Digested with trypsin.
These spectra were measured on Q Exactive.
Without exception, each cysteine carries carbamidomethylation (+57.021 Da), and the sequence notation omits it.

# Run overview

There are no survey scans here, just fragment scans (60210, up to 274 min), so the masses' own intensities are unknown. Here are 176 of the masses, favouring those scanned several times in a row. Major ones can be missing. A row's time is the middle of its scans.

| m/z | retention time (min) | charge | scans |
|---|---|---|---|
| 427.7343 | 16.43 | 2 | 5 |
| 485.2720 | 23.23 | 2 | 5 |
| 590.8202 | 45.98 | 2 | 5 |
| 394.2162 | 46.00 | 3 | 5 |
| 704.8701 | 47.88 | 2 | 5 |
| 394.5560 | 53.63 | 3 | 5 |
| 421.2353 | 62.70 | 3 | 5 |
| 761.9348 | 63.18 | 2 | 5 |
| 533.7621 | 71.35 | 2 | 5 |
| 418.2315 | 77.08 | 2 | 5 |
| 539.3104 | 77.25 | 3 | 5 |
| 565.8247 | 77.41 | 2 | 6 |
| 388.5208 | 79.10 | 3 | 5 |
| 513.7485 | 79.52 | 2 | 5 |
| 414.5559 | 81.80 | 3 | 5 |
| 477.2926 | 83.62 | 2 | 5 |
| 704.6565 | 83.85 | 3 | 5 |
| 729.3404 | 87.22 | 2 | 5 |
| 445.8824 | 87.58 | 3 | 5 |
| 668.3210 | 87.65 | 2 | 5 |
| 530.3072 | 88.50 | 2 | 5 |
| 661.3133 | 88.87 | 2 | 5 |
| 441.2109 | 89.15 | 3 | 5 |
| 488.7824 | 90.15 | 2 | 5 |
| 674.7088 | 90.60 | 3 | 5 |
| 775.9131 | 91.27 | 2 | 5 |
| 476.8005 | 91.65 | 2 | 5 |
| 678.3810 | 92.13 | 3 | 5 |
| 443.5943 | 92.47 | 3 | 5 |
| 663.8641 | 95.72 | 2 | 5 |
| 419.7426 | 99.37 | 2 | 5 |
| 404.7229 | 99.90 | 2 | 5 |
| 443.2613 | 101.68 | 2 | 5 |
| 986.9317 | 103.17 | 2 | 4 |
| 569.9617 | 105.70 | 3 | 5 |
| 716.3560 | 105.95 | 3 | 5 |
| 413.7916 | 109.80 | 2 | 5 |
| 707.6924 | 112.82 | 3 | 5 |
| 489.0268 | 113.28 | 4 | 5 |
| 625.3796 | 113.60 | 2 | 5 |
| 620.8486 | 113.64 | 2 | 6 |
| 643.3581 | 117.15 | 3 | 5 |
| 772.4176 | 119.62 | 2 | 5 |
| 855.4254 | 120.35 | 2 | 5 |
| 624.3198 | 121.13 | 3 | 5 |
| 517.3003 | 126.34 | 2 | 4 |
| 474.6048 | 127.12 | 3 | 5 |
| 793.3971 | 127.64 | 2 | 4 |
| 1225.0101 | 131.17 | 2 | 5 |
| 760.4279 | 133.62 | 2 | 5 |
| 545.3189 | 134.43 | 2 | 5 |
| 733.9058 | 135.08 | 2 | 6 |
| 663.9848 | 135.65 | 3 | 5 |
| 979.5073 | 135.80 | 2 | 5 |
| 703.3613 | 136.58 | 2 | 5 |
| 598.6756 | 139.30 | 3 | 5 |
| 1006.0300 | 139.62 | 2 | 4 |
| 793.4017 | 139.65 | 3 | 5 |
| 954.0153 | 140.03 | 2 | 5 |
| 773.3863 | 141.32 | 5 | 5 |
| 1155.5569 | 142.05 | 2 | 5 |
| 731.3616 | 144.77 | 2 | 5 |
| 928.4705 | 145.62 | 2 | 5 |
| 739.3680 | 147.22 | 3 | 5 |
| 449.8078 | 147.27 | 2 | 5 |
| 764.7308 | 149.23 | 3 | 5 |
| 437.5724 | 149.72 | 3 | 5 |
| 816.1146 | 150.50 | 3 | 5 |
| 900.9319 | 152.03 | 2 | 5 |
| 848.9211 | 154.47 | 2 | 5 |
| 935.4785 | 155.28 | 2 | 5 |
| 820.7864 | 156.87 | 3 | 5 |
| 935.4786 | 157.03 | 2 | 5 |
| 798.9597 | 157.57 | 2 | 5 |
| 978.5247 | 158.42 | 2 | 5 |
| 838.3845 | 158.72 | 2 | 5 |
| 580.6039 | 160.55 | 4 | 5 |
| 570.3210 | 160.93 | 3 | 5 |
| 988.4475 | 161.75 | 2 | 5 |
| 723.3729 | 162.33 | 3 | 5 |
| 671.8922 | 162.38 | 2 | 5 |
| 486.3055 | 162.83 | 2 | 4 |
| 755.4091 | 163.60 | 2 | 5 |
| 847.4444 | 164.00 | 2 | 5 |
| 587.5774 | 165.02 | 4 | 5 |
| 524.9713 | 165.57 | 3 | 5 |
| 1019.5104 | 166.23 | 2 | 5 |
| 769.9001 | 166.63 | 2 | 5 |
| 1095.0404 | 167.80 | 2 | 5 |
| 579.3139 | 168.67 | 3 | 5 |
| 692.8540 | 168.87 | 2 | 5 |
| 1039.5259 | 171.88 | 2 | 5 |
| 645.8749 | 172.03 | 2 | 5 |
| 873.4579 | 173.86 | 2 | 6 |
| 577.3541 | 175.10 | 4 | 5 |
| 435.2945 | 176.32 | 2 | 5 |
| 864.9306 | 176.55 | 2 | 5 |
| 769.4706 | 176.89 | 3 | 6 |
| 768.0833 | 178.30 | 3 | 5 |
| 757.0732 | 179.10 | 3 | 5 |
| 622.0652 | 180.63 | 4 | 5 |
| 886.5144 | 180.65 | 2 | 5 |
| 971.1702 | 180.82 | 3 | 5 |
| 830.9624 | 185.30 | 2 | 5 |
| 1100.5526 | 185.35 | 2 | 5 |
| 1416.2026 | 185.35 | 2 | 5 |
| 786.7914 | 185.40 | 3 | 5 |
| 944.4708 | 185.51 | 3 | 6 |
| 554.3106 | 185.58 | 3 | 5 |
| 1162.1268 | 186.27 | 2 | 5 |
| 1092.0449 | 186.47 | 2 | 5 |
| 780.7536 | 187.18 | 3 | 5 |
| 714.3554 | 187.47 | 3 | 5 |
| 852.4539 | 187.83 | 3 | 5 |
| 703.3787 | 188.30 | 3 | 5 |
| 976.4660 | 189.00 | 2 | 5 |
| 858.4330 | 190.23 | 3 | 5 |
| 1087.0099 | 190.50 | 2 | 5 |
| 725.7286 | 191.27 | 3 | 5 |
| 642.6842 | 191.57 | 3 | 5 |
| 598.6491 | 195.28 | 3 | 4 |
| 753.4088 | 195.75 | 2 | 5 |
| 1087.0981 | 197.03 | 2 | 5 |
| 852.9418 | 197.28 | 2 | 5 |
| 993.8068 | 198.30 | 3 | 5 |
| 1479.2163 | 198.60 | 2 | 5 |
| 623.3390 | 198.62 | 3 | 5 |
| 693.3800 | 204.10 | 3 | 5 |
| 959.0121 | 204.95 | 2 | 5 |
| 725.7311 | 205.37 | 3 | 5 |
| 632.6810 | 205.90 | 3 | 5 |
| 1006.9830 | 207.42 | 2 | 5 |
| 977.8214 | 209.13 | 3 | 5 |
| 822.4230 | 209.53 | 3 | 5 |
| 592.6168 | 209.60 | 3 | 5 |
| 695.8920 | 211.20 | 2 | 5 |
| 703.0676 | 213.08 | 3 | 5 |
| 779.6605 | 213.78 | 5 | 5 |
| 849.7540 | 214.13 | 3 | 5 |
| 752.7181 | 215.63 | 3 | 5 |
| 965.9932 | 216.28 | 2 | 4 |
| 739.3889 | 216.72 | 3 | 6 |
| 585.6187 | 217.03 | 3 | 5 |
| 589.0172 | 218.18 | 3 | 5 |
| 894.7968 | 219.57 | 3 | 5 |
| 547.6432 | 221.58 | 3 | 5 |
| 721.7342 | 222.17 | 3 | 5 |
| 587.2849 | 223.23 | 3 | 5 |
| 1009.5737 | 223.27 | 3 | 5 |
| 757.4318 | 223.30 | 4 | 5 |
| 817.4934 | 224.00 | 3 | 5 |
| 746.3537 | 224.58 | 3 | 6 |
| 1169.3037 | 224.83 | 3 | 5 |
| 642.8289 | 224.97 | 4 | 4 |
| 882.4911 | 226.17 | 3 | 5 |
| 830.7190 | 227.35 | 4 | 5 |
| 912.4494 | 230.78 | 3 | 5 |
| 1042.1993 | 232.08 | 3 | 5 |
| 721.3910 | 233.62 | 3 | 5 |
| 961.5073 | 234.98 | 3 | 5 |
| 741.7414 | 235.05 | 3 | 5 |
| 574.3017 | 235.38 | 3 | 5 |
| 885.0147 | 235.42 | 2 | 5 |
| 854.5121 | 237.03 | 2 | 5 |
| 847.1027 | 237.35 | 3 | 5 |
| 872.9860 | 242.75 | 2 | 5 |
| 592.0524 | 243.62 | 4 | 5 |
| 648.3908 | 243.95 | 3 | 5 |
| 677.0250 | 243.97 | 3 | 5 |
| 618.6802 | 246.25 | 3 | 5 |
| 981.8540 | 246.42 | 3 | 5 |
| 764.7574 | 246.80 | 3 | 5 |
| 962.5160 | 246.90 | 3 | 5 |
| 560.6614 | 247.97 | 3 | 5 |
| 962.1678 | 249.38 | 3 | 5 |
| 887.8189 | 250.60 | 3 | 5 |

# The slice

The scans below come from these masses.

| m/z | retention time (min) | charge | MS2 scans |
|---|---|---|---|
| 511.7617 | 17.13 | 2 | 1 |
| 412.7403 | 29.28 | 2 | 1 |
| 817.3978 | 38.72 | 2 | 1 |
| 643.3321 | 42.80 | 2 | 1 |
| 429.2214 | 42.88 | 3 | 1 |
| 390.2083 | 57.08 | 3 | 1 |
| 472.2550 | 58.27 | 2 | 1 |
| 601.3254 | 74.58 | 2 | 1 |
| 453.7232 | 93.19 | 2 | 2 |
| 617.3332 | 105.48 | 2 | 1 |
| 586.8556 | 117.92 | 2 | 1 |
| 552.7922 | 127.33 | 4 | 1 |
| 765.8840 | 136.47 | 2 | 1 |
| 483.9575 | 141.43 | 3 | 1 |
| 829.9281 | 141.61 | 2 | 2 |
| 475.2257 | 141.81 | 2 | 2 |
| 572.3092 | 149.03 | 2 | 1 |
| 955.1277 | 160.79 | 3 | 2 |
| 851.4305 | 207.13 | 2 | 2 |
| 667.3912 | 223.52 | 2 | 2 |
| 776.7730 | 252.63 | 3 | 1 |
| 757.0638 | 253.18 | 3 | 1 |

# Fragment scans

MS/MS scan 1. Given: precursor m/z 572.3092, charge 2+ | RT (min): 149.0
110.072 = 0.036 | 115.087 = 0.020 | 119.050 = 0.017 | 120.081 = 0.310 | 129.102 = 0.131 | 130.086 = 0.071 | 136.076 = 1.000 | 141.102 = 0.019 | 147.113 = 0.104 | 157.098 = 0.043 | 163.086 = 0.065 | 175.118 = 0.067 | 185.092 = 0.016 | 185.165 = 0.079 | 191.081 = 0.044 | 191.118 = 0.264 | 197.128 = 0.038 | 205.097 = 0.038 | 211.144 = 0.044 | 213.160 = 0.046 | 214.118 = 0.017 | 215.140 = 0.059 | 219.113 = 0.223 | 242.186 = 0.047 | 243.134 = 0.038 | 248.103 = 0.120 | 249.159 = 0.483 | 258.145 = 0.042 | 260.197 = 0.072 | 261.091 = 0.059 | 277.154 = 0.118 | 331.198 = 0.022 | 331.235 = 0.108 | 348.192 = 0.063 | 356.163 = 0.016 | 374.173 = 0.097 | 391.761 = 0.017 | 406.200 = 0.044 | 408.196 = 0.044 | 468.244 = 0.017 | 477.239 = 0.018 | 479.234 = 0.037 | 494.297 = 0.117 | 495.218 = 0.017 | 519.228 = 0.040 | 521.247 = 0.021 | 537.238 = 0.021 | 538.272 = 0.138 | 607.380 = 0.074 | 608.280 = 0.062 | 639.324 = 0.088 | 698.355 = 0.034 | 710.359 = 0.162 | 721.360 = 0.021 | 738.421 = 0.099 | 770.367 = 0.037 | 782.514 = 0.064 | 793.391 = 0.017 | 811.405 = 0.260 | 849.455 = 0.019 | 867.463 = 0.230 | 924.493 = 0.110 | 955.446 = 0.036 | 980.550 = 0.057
Annotated peaks:
129.102 y1-H2O
130.086 y1-NH3
136.076 immonium Y
147.113 y1
215.140 int LE-CO
242.186 y2-H2O
243.134 int LE
249.159 a2
260.197 y2
261.091 int EM
277.154 b2
331.235 y3
348.192 int LYA
356.163 int LEM-H2O
374.173 int LEM
406.200 b3
408.196 int MLY
479.234 int MLYA
494.297 y4
519.228 b4-H2O
537.238 b4
607.380 y5
738.421 y6
849.455 y7-H2O
867.463 y7
980.550 y8
Ranking: {"YLEMLYALK": 0.99}

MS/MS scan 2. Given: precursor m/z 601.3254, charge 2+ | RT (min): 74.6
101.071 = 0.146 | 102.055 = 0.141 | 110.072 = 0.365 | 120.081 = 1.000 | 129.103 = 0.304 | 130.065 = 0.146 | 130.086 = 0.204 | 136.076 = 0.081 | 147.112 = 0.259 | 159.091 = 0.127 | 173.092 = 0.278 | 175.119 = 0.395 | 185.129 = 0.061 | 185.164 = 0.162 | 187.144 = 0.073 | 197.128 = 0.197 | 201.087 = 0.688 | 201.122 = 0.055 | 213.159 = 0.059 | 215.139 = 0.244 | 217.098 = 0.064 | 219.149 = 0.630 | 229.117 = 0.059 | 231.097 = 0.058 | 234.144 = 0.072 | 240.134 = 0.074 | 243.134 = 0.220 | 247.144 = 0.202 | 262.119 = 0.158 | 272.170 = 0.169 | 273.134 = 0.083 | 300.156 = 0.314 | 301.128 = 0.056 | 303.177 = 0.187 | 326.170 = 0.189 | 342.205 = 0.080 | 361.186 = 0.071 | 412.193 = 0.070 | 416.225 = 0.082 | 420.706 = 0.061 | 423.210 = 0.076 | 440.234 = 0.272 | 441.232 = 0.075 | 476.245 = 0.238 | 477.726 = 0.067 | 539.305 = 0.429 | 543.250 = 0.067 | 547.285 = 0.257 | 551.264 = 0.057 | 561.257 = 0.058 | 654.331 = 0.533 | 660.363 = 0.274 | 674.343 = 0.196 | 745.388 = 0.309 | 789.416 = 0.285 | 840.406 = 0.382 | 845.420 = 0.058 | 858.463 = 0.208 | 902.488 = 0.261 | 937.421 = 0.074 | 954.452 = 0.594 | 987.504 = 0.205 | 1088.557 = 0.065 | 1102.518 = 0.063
Annotated peaks:
101.071 immonium Q
102.055 immonium E
175.119 y1
187.144 a2
197.128 b2-H2O
215.139 b2
326.170 b3-H2O
543.250 y4-H2O
561.257 y4
674.343 y5
745.388 y6
858.463 y7
987.504 y8
1088.557 y9
Ranking: {"LTELALQEER": 0.99}
Probable second peptide in the scan: VFNWDVHQR/2 at m/z 600.80, with b2 247.144, y2 303.177, b3 361.186, y3 440.234, y4 539.305, y5 654.331, y6 840.406, y7 954.452

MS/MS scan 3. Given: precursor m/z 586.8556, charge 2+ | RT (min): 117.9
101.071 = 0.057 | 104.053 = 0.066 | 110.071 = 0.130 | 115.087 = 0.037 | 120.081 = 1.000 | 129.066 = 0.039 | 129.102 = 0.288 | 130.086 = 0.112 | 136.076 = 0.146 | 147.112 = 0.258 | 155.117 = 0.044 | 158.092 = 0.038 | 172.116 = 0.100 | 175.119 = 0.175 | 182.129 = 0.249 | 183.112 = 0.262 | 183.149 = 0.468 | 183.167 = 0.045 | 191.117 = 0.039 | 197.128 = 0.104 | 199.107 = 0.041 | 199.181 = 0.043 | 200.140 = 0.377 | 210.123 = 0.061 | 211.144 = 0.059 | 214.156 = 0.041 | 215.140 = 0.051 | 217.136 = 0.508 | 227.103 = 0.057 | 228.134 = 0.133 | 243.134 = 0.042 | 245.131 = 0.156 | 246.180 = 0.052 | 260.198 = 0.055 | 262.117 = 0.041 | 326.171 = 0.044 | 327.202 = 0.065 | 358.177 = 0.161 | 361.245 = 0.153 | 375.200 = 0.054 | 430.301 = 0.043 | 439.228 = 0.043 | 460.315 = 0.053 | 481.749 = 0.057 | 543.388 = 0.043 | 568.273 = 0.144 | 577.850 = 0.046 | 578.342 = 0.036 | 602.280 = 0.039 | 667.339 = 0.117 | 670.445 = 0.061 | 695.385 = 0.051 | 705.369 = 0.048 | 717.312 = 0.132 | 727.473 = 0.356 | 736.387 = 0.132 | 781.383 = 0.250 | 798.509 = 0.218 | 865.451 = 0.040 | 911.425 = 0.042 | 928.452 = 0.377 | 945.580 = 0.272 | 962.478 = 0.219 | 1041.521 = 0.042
Annotated peaks:
101.071 a1
120.081 immonium F
129.066 int AG
129.102 y1-H2O
130.086 y1-NH3
147.112 y1
183.149 int PI-CO
197.128 int TL-H2O
200.140 a2
210.123 b2-H2O
211.144 int PI
215.140 int TL
228.134 b2
260.198 y2
358.177 b3-NH3
361.245 y3
375.200 b3
460.315 y4
577.850 precursor-H2O^2
578.342 precursor-NH3^2
670.445 y6
695.385 b7-H2O
727.473 y7
798.509 y8
945.580 y9
Ranking: {"QVFAGPIVTLK": 0.99}

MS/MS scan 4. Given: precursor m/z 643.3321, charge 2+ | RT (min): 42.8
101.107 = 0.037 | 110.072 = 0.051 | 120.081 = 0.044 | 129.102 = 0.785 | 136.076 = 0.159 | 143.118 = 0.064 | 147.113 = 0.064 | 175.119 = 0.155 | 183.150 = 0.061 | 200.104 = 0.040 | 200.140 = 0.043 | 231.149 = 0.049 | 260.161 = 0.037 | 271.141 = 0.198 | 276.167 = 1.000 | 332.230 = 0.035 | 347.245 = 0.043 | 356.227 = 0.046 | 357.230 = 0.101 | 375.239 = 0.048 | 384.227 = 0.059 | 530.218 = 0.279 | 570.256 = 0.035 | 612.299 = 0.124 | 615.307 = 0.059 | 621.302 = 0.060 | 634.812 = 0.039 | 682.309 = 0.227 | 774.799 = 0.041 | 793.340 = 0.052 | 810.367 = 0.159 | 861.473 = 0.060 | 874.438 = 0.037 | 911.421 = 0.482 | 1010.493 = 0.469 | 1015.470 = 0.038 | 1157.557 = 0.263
Annotated peaks:
101.107 a1
120.081 immonium F
136.076 immonium Y
175.119 y1
276.167 b2
347.245 a3
357.230 b3-H2O
375.239 b3
634.812 precursor-NH3^2
682.309 y6
793.340 y7-NH3
810.367 y7
911.421 y8
1010.493 b9
1157.557 y10
Ranking: {"KFVTQGAYDTR": 0.99}

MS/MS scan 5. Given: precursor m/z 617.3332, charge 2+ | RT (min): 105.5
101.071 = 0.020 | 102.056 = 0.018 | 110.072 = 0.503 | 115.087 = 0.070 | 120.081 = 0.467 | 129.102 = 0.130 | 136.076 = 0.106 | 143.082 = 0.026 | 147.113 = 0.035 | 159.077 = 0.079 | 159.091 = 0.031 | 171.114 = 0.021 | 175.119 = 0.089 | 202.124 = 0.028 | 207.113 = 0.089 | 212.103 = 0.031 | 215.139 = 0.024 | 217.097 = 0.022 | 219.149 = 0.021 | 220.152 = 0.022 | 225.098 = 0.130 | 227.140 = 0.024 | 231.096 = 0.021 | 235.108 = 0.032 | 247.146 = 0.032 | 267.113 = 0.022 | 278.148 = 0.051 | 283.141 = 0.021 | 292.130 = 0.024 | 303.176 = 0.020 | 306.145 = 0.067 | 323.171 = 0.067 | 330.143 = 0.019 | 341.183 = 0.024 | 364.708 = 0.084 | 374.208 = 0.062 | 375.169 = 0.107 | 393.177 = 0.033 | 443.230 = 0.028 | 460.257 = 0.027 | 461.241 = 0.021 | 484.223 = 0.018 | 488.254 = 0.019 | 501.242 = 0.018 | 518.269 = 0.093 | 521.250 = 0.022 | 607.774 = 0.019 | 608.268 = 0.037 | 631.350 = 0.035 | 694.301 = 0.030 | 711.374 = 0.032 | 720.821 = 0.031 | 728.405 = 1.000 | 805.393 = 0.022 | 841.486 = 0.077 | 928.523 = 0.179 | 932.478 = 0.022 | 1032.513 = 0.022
Annotated peaks: nothing assigned
Ranking: no peptide assigned

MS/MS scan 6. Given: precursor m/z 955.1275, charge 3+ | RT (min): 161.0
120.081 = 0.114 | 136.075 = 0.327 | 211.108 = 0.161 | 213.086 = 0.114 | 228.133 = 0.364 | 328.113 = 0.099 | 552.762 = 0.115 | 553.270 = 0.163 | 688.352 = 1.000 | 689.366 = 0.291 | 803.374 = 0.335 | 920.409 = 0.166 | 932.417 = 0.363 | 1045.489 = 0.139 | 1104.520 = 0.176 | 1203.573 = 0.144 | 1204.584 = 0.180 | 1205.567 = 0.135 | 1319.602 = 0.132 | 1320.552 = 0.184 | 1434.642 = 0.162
Annotated peaks:
211.108 b2-NH3
213.086 int PD
228.133 b2
328.113 int DPD
688.352 y6
803.374 y7
932.417 y8
1045.489 y9
1203.573 y21-H2O^2
1320.552 y11
Ranking: {"INPDIAEEHQLAVIDCLEDPDDTLK": 0.90}

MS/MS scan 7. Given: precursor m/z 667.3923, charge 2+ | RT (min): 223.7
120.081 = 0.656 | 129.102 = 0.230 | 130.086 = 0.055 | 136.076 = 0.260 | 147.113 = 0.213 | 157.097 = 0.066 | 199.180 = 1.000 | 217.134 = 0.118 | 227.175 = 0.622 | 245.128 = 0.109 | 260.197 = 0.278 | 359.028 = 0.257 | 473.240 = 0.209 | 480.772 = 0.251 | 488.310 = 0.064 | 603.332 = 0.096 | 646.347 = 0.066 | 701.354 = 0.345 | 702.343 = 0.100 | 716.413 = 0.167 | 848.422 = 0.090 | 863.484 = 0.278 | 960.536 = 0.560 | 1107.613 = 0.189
Annotated peaks:
120.081 immonium F
129.102 y1-H2O
130.086 y1-NH3
147.113 y1
199.180 a2
217.134 int FP-CO
227.175 b2
245.128 int FP
260.197 y2
473.240 int PFLD
480.772 y8^2
488.310 y4
603.332 y5
716.413 y6
863.484 y7
960.536 y8
1107.613 y9
Ranking: {"LIFPFLDLDIK": 0.99}

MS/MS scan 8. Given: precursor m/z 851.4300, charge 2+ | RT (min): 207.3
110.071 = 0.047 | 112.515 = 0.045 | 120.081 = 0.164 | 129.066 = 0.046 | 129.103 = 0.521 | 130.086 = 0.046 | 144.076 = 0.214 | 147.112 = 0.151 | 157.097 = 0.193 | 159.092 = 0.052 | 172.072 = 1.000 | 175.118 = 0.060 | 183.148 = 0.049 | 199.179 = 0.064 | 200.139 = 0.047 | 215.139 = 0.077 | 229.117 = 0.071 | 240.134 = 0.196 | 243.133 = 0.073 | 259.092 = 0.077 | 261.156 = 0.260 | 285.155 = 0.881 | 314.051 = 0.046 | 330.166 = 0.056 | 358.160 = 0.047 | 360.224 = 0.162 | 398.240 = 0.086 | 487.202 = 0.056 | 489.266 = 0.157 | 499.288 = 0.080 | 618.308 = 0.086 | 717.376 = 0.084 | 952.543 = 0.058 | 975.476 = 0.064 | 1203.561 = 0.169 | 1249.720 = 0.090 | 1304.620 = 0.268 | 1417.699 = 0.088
Annotated peaks:
129.103 y1-H2O
130.086 y1-NH3
144.076 a1
147.112 y1
172.072 b1
215.139 int LT
229.117 int DL
243.133 int LE
259.092 int EE
261.156 y2
285.155 b2
330.166 int LTD
358.160 int DLE
360.224 y3
398.240 b3
487.202 int DLEE
489.266 y4
499.288 b4
618.308 y5
717.376 y6
1203.561 y10
1304.620 y11
1417.699 y12
Ranking: {"[+43.0058]-QLLTDLEEVEEVNK": 0.90}

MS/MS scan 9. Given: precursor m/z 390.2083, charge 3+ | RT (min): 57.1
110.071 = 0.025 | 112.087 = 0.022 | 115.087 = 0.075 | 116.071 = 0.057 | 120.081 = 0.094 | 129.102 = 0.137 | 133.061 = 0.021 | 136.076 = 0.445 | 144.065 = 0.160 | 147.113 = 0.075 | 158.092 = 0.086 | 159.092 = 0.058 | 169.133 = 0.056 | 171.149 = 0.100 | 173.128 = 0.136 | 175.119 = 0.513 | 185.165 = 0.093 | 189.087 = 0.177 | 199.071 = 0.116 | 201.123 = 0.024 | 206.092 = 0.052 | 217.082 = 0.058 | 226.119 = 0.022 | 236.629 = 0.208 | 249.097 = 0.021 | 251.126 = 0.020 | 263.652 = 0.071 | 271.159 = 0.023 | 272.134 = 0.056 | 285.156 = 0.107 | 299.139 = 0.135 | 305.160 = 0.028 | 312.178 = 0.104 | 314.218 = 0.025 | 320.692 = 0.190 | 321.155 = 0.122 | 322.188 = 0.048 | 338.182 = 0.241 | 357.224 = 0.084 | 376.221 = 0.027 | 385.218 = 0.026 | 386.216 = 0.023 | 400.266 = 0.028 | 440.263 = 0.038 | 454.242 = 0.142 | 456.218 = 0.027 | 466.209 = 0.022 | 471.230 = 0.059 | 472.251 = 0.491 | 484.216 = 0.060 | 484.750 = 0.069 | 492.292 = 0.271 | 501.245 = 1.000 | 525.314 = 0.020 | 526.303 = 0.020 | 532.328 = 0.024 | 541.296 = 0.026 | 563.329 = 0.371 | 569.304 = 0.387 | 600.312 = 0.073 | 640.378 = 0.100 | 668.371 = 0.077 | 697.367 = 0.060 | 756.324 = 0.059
Annotated peaks:
112.087 immonium R-NH3
136.076 immonium Y
158.092 y1-NH3
173.128 a2
175.119 y1
201.123 b2
236.629 b4^2
251.126 y3^2
272.134 int RD
285.156 b5^2
321.155 y2-NH3
338.182 y2
357.224 b3
385.218 int LRD
454.242 b4-H2O
472.251 b4
484.216 y3-NH3
484.750 y7^2
501.245 y3
541.296 y8^2
569.304 b5
600.312 y4
640.378 a6
668.371 b6
697.367 y5
Ranking: {"SLRDPVYYR": 0.99}

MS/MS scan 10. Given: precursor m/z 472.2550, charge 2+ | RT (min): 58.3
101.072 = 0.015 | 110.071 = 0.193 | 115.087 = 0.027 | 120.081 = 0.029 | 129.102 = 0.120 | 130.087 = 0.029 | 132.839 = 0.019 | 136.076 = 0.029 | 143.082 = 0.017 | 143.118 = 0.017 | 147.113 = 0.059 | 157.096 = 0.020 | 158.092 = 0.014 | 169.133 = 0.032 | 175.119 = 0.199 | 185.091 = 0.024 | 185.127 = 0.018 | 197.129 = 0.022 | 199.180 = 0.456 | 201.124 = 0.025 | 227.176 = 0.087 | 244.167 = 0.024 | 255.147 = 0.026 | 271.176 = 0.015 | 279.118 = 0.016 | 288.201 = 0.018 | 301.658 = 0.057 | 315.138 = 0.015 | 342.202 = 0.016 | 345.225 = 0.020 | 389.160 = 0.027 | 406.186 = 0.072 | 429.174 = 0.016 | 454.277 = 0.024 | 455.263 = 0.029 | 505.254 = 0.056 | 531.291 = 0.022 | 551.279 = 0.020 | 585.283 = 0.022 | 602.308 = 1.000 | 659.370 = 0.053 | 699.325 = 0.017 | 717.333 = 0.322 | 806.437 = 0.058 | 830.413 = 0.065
Annotated peaks:
158.092 y1-NH3
169.133 int PV-CO
175.119 y1
197.129 int PV
199.180 a2
227.176 b2
301.658 y5^2
342.202 b3
389.160 y3-NH3
406.186 y3
505.254 y4
585.283 y5-NH3
602.308 y5
699.325 y6-H2O
717.333 y6
830.413 y7
Ranking: {"IIDPVCAR": 0.99}

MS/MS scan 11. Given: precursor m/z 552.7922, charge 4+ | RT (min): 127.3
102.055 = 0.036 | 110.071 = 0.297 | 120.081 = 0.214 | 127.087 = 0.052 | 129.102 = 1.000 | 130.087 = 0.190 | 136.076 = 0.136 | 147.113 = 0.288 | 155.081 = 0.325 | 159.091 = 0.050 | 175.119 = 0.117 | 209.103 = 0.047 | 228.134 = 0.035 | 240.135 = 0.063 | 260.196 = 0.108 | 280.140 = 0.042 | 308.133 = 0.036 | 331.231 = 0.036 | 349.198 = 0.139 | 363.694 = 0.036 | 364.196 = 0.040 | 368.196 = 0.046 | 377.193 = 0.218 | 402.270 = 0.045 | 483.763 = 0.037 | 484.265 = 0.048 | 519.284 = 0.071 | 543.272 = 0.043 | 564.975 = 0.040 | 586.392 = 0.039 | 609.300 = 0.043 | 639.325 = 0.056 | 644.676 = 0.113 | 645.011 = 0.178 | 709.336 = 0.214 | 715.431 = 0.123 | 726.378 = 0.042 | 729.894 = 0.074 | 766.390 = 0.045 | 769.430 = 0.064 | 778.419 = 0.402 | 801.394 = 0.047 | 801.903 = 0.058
Annotated peaks: nothing assigned
Ranking: unidentified

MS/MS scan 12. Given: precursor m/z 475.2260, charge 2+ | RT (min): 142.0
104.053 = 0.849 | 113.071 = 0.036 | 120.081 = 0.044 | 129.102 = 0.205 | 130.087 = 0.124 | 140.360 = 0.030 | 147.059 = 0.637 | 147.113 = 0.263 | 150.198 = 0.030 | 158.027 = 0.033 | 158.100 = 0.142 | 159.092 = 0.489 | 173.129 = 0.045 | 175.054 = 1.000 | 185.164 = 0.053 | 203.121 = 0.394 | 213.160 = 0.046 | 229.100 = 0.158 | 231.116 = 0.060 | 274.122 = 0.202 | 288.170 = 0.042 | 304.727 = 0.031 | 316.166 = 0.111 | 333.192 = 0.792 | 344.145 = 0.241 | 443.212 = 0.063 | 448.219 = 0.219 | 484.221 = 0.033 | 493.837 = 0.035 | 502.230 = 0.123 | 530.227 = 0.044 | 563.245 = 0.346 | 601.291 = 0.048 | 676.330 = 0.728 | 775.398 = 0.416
Annotated peaks:
104.053 immonium M
129.102 y1-H2O
130.087 y1-NH3
147.059 a1
147.113 y1
159.092 immonium W
175.054 b1
185.164 int VL-CO
213.160 int VL
274.122 b2
316.166 y2-NH3
333.192 y2
344.145 int LDD
443.212 int VLDD
448.219 y3
484.221 b4-H2O
502.230 b4
530.227 int LDDW
563.245 y4
676.330 y5
775.398 y6
Ranking: {"[+43.0058]-MVLDDWK": 0.90}

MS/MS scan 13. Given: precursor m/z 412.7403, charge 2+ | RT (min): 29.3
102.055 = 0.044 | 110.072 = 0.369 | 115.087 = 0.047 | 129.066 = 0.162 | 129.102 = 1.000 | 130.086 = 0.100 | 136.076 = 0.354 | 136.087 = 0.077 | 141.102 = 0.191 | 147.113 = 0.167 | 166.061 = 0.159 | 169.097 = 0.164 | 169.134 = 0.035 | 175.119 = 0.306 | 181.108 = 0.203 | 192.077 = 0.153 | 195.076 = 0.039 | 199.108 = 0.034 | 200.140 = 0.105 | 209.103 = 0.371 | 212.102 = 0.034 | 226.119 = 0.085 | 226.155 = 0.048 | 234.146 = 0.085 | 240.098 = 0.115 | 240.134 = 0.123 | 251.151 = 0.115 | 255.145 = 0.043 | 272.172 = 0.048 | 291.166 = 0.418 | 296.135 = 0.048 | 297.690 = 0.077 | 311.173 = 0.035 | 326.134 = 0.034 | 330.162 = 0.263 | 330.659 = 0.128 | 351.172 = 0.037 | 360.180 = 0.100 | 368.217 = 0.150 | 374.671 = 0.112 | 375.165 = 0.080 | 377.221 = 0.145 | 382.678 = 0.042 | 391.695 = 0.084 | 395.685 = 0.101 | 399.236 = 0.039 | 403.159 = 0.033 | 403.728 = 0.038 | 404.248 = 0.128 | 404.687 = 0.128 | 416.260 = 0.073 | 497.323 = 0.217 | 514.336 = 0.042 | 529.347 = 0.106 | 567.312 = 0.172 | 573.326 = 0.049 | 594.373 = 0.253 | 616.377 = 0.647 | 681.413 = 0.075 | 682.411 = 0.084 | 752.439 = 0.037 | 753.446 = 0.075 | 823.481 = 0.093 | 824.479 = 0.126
Annotated peaks:
110.072 immonium H
175.119 y1
181.108 a2
209.103 b2
296.135 b3
368.217 y6-H2O^2
377.221 y6^2
399.236 y3-NH3
416.260 y3
529.347 y4
616.377 y5
824.479 precursor
Ranking: {"AHSILQR": 0.80, "another sequence or form": 0.20}

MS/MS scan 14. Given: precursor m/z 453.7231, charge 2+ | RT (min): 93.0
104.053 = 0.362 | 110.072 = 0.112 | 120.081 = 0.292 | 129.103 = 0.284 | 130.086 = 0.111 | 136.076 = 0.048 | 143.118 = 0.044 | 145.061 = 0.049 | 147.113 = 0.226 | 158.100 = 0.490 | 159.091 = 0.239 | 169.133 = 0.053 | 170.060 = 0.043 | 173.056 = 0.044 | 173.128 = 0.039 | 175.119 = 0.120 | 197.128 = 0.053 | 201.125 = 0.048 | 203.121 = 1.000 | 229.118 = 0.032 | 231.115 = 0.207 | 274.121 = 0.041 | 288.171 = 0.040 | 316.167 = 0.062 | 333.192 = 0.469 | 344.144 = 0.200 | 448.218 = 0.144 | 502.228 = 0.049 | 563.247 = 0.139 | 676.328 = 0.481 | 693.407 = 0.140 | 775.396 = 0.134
Relative to scan 12, the neutral mass is about 43.01 Da lighter. The peaks in common include that scan's y1, y2, y3, y4, y5 and y6. Shifted by that mass: scan 12's b2 to 231.115.
Annotated peaks:
104.053 immonium M
129.103 y1-H2O
130.086 y1-NH3
147.113 y1
159.091 immonium W
201.125 int LD-CO
203.121 a2
229.118 int LD
231.115 b2
316.167 y2-NH3
333.192 y2
344.144 int LDD
448.218 y3
563.247 y4
676.328 y5
775.396 y6
Ranking: {"MVLDDWK": 0.99}

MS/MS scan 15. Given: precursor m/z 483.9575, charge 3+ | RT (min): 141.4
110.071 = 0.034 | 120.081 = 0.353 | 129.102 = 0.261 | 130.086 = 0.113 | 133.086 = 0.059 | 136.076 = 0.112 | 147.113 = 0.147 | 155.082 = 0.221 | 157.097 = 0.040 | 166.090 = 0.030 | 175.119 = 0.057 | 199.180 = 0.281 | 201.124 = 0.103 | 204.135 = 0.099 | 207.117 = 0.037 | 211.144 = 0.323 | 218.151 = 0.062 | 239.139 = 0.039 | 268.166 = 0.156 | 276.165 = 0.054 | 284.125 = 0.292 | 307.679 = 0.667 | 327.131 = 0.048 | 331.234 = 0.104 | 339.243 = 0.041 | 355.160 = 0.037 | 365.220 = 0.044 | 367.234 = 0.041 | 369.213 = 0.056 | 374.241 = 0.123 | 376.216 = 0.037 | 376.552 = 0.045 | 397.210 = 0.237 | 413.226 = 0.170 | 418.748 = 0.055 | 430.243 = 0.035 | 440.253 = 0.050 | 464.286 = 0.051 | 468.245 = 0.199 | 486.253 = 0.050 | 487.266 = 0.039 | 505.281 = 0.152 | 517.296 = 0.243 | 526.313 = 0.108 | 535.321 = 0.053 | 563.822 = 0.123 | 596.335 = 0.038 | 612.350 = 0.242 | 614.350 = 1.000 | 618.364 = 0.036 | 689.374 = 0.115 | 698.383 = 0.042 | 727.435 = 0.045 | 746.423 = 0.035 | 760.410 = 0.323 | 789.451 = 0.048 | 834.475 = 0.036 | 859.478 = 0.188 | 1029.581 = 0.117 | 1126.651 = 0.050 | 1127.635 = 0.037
Annotated peaks:
110.071 immonium H
136.076 immonium Y
175.119 y1
199.180 a2
207.117 y3^2
268.166 int PGL
276.165 y2
365.220 int LPPG
367.234 int PGLV
376.216 y10^3
376.552 y10^3 isotope
413.226 y3
430.243 y7^2
464.286 int PPGLV
526.313 y4
535.321 int PPGLVA
563.822 y10^2
612.350 y11^2
689.374 y5
760.410 y6
859.478 y7
1029.581 y9
Ranking: {"ILPPGLVAYLHTR": 0.99}

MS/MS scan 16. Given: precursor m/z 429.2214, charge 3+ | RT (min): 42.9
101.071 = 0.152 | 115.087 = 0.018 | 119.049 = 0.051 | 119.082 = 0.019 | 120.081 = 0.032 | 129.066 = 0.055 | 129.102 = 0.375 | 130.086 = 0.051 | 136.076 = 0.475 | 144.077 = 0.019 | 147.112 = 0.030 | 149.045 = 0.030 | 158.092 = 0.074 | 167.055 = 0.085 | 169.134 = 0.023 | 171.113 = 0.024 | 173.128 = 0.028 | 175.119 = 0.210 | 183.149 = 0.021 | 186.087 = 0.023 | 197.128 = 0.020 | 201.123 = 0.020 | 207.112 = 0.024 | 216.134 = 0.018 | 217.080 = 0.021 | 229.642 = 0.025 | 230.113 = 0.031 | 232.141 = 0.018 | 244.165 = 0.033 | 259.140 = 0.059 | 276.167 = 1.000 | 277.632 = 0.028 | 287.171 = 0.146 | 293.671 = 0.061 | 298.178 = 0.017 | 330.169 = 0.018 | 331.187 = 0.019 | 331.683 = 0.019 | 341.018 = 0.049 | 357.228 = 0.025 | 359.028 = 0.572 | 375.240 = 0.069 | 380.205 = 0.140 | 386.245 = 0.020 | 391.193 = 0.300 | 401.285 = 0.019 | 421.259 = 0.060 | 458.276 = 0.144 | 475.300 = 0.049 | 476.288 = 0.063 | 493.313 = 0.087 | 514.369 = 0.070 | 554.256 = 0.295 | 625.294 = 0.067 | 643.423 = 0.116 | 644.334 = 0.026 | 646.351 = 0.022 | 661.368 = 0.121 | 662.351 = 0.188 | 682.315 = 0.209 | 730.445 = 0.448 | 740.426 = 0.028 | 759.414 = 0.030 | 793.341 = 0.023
The same neutral mass as scan 4, in a different charge state and at about the same time. Recurring here: that scan's b3, y1 and y6.
Annotated peaks:
101.071 immonium Q
120.081 immonium F
129.066 int GA
136.076 immonium Y
158.092 y1-NH3
173.128 int VT-CO
175.119 y1
186.087 int QG
201.123 int VT
217.080 int DT
229.642 b4-H2O^2
230.113 int TQ
277.632 y4^2
293.671 b5-H2O^2
331.187 b6^2
357.228 b3-H2O
375.240 b3
391.193 y3
458.276 b4-H2O
476.288 b4
554.256 y4
625.294 y5
644.334 b6-NH3
661.368 b6
682.315 y6
793.341 y7-NH3
Ranking: {"KFVTQGAYDTR": 0.99}

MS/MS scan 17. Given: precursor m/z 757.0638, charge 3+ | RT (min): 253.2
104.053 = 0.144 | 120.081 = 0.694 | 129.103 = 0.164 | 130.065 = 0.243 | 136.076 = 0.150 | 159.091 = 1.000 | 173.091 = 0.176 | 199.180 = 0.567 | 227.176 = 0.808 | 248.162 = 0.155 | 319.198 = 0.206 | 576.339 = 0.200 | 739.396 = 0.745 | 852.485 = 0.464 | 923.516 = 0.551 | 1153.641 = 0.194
Annotated peaks:
104.053 immonium M
120.081 immonium F
129.103 y1-H2O
136.076 immonium Y
159.091 immonium W
173.091 int AT
199.180 a2
227.176 b2
248.162 y2
319.198 y3
576.339 y6
739.396 y7
852.485 y8
923.516 y9
Ranking: {"ILMPMINEAFWALYTGVATK": 0.90}

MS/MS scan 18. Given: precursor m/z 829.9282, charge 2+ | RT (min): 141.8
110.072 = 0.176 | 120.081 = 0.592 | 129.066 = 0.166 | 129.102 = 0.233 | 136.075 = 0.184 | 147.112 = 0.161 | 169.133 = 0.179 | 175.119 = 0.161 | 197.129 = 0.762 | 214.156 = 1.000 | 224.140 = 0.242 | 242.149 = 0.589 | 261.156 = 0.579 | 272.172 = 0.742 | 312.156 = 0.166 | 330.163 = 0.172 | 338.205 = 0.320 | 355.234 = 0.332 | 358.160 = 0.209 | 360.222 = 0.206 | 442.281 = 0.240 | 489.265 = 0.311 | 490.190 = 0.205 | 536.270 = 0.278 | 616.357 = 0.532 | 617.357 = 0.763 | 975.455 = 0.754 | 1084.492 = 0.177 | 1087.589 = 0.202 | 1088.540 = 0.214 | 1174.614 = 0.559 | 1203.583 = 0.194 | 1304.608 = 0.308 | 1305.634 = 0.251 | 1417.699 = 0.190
Relative to scan 8, the neutral mass is about 43.00 Da lighter. Recurring here: that scan's y1, y2, y3, y4, y10, y11 and y12. Shifted by that mass: scan 8's b2 to 242.149, b3 to 355.234.
Annotated peaks:
129.102 y1-H2O
147.112 y1
214.156 a2
224.140 b2-H2O
242.149 b2
261.156 y2
312.156 int LTD-H2O
330.163 int LTD
338.205 b3-NH3
355.234 b3
358.160 int DLE
360.222 y3
489.265 y4
536.270 y9-NH3^2
975.455 y8
1088.540 y9
1203.583 y10
1304.608 y11
1417.699 y12
Ranking: {"QLLTDLEEVEEVNK": 0.99}

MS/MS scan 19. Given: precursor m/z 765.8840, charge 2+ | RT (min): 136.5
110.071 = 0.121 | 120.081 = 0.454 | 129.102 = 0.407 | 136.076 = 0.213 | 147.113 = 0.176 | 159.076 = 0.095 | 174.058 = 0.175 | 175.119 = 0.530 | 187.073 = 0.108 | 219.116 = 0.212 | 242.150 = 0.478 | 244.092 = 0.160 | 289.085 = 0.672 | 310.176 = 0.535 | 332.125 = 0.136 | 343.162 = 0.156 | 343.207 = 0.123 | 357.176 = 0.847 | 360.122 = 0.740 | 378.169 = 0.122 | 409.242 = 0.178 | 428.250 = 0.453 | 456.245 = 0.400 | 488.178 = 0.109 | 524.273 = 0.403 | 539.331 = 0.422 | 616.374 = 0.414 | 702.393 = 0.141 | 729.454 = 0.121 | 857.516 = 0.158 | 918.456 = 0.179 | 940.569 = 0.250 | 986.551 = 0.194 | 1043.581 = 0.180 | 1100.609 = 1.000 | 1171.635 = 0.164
Annotated peaks:
159.076 int DA-CO
174.058 b1
175.119 y1
187.073 int DA
242.150 int QL
244.092 int GGE
289.085 b2
332.125 a3
360.122 b3
488.178 b5
616.374 y6
729.454 y7
857.516 y8
986.551 y9
1043.581 y10
1100.609 y11
1171.635 y12
Ranking: {"[+42.0106]-MDAAGGEQLSLAAVR": 0.99}

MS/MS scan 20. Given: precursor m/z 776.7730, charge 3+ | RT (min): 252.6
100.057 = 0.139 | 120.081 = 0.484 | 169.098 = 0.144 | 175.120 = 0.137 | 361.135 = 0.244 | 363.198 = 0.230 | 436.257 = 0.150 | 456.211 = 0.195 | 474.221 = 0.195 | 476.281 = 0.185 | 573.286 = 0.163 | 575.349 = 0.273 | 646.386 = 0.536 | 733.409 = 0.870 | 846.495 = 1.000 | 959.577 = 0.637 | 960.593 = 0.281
Annotated peaks:
175.120 y1
361.135 b4
363.198 y3
456.211 b5-H2O
474.221 b5
476.281 y4
573.286 b6
575.349 y5
646.386 y6
733.409 y7
846.495 y8
959.577 y9
Ranking: {"SASDIVLTEPGLSVIISAVLTSR": 0.99}

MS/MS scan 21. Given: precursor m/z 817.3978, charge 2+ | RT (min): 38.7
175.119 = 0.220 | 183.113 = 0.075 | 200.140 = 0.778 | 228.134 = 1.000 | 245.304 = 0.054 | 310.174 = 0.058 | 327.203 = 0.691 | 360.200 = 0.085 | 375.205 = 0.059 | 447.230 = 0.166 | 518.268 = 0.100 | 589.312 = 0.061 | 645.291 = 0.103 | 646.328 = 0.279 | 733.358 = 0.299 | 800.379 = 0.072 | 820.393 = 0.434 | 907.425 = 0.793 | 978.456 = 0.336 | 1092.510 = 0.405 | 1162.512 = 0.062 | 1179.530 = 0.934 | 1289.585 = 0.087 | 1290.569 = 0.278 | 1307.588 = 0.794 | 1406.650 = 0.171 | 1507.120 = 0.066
Annotated peaks:
175.119 y1
200.140 a2
228.134 b2
310.174 b3-NH3
327.203 b3
360.200 y4
447.230 y5
518.268 y6
589.312 y7
645.291 y15-H2O^2
646.328 y8
733.358 y9
820.393 y10
907.425 y11
978.456 y12
1092.510 y13
1162.512 y14-NH3
1179.530 y14
1289.585 y15-H2O
1290.569 y15-NH3
1307.588 y15
1406.650 y16
Ranking: {"NLVQSNASSSGAASGGAR": 0.99}

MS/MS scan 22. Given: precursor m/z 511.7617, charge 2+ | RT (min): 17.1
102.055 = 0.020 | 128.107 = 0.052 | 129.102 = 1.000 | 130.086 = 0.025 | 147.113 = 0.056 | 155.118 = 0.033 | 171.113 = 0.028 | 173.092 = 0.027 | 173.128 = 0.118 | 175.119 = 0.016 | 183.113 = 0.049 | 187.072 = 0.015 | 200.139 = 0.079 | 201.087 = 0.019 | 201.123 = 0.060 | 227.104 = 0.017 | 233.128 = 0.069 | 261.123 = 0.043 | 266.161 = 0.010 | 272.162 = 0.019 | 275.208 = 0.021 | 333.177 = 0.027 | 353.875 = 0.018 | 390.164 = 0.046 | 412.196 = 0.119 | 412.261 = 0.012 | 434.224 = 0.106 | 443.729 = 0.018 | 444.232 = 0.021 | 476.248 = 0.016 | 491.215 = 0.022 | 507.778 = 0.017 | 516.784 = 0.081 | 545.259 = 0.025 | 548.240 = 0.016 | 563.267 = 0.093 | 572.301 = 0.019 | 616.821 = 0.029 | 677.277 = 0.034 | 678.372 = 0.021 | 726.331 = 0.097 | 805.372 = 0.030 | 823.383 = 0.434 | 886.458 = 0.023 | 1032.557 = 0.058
Annotated peaks:
102.055 immonium E
129.102 y1-H2O
130.086 y1-NH3
147.113 y1
183.113 b2-NH3
200.139 b2
333.177 y3
390.164 int PYE
412.196 y7^2
434.224 y4
491.215 int PYET
545.259 y5-H2O
563.267 y5
677.277 int PYETGE
726.331 y6
805.372 y7-H2O
823.383 y7
Ranking: {"AKPYETGEK": 0.99}

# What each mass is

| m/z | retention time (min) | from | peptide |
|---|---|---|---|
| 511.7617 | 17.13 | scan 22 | AKPYETGEK |
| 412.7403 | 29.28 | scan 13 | AHSILQR (uncertain) |
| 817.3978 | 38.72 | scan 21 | NLVQSNASSSGAASGGAR |
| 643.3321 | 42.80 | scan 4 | KFVTQGAYDTR |
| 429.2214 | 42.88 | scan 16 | KFVTQGAYDTR |
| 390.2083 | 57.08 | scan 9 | SLRDPVYYR |
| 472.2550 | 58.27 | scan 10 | IIDPVCAR |
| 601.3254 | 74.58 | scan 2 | LTELALQEER |
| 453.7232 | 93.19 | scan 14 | MVLDDWK |
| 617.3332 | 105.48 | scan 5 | unknown |
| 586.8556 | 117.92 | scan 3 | QVFAGPIVTLK |
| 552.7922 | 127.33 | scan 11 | unknown |
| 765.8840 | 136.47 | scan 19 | [+42.0106]-MDAAGGEQLSLAAVR |
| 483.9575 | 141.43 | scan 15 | ILPPGLVAYLHTR |
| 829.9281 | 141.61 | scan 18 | QLLTDLEEVEEVNK |
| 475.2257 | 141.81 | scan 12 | [+43.0058]-MVLDDWK |
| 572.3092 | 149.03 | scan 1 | YLEMLYALK |
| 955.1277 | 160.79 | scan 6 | INPDIAEEHQLAVIDCLEDPDDTLK |
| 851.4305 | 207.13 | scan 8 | [+43.0058]-QLLTDLEEVEEVNK |
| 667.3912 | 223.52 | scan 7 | LIFPFLDLDIK |
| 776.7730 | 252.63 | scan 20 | SASDIVLTEPGLSVIISAVLTSR |
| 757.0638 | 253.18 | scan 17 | ILMPMINEAFWALYTGVATK |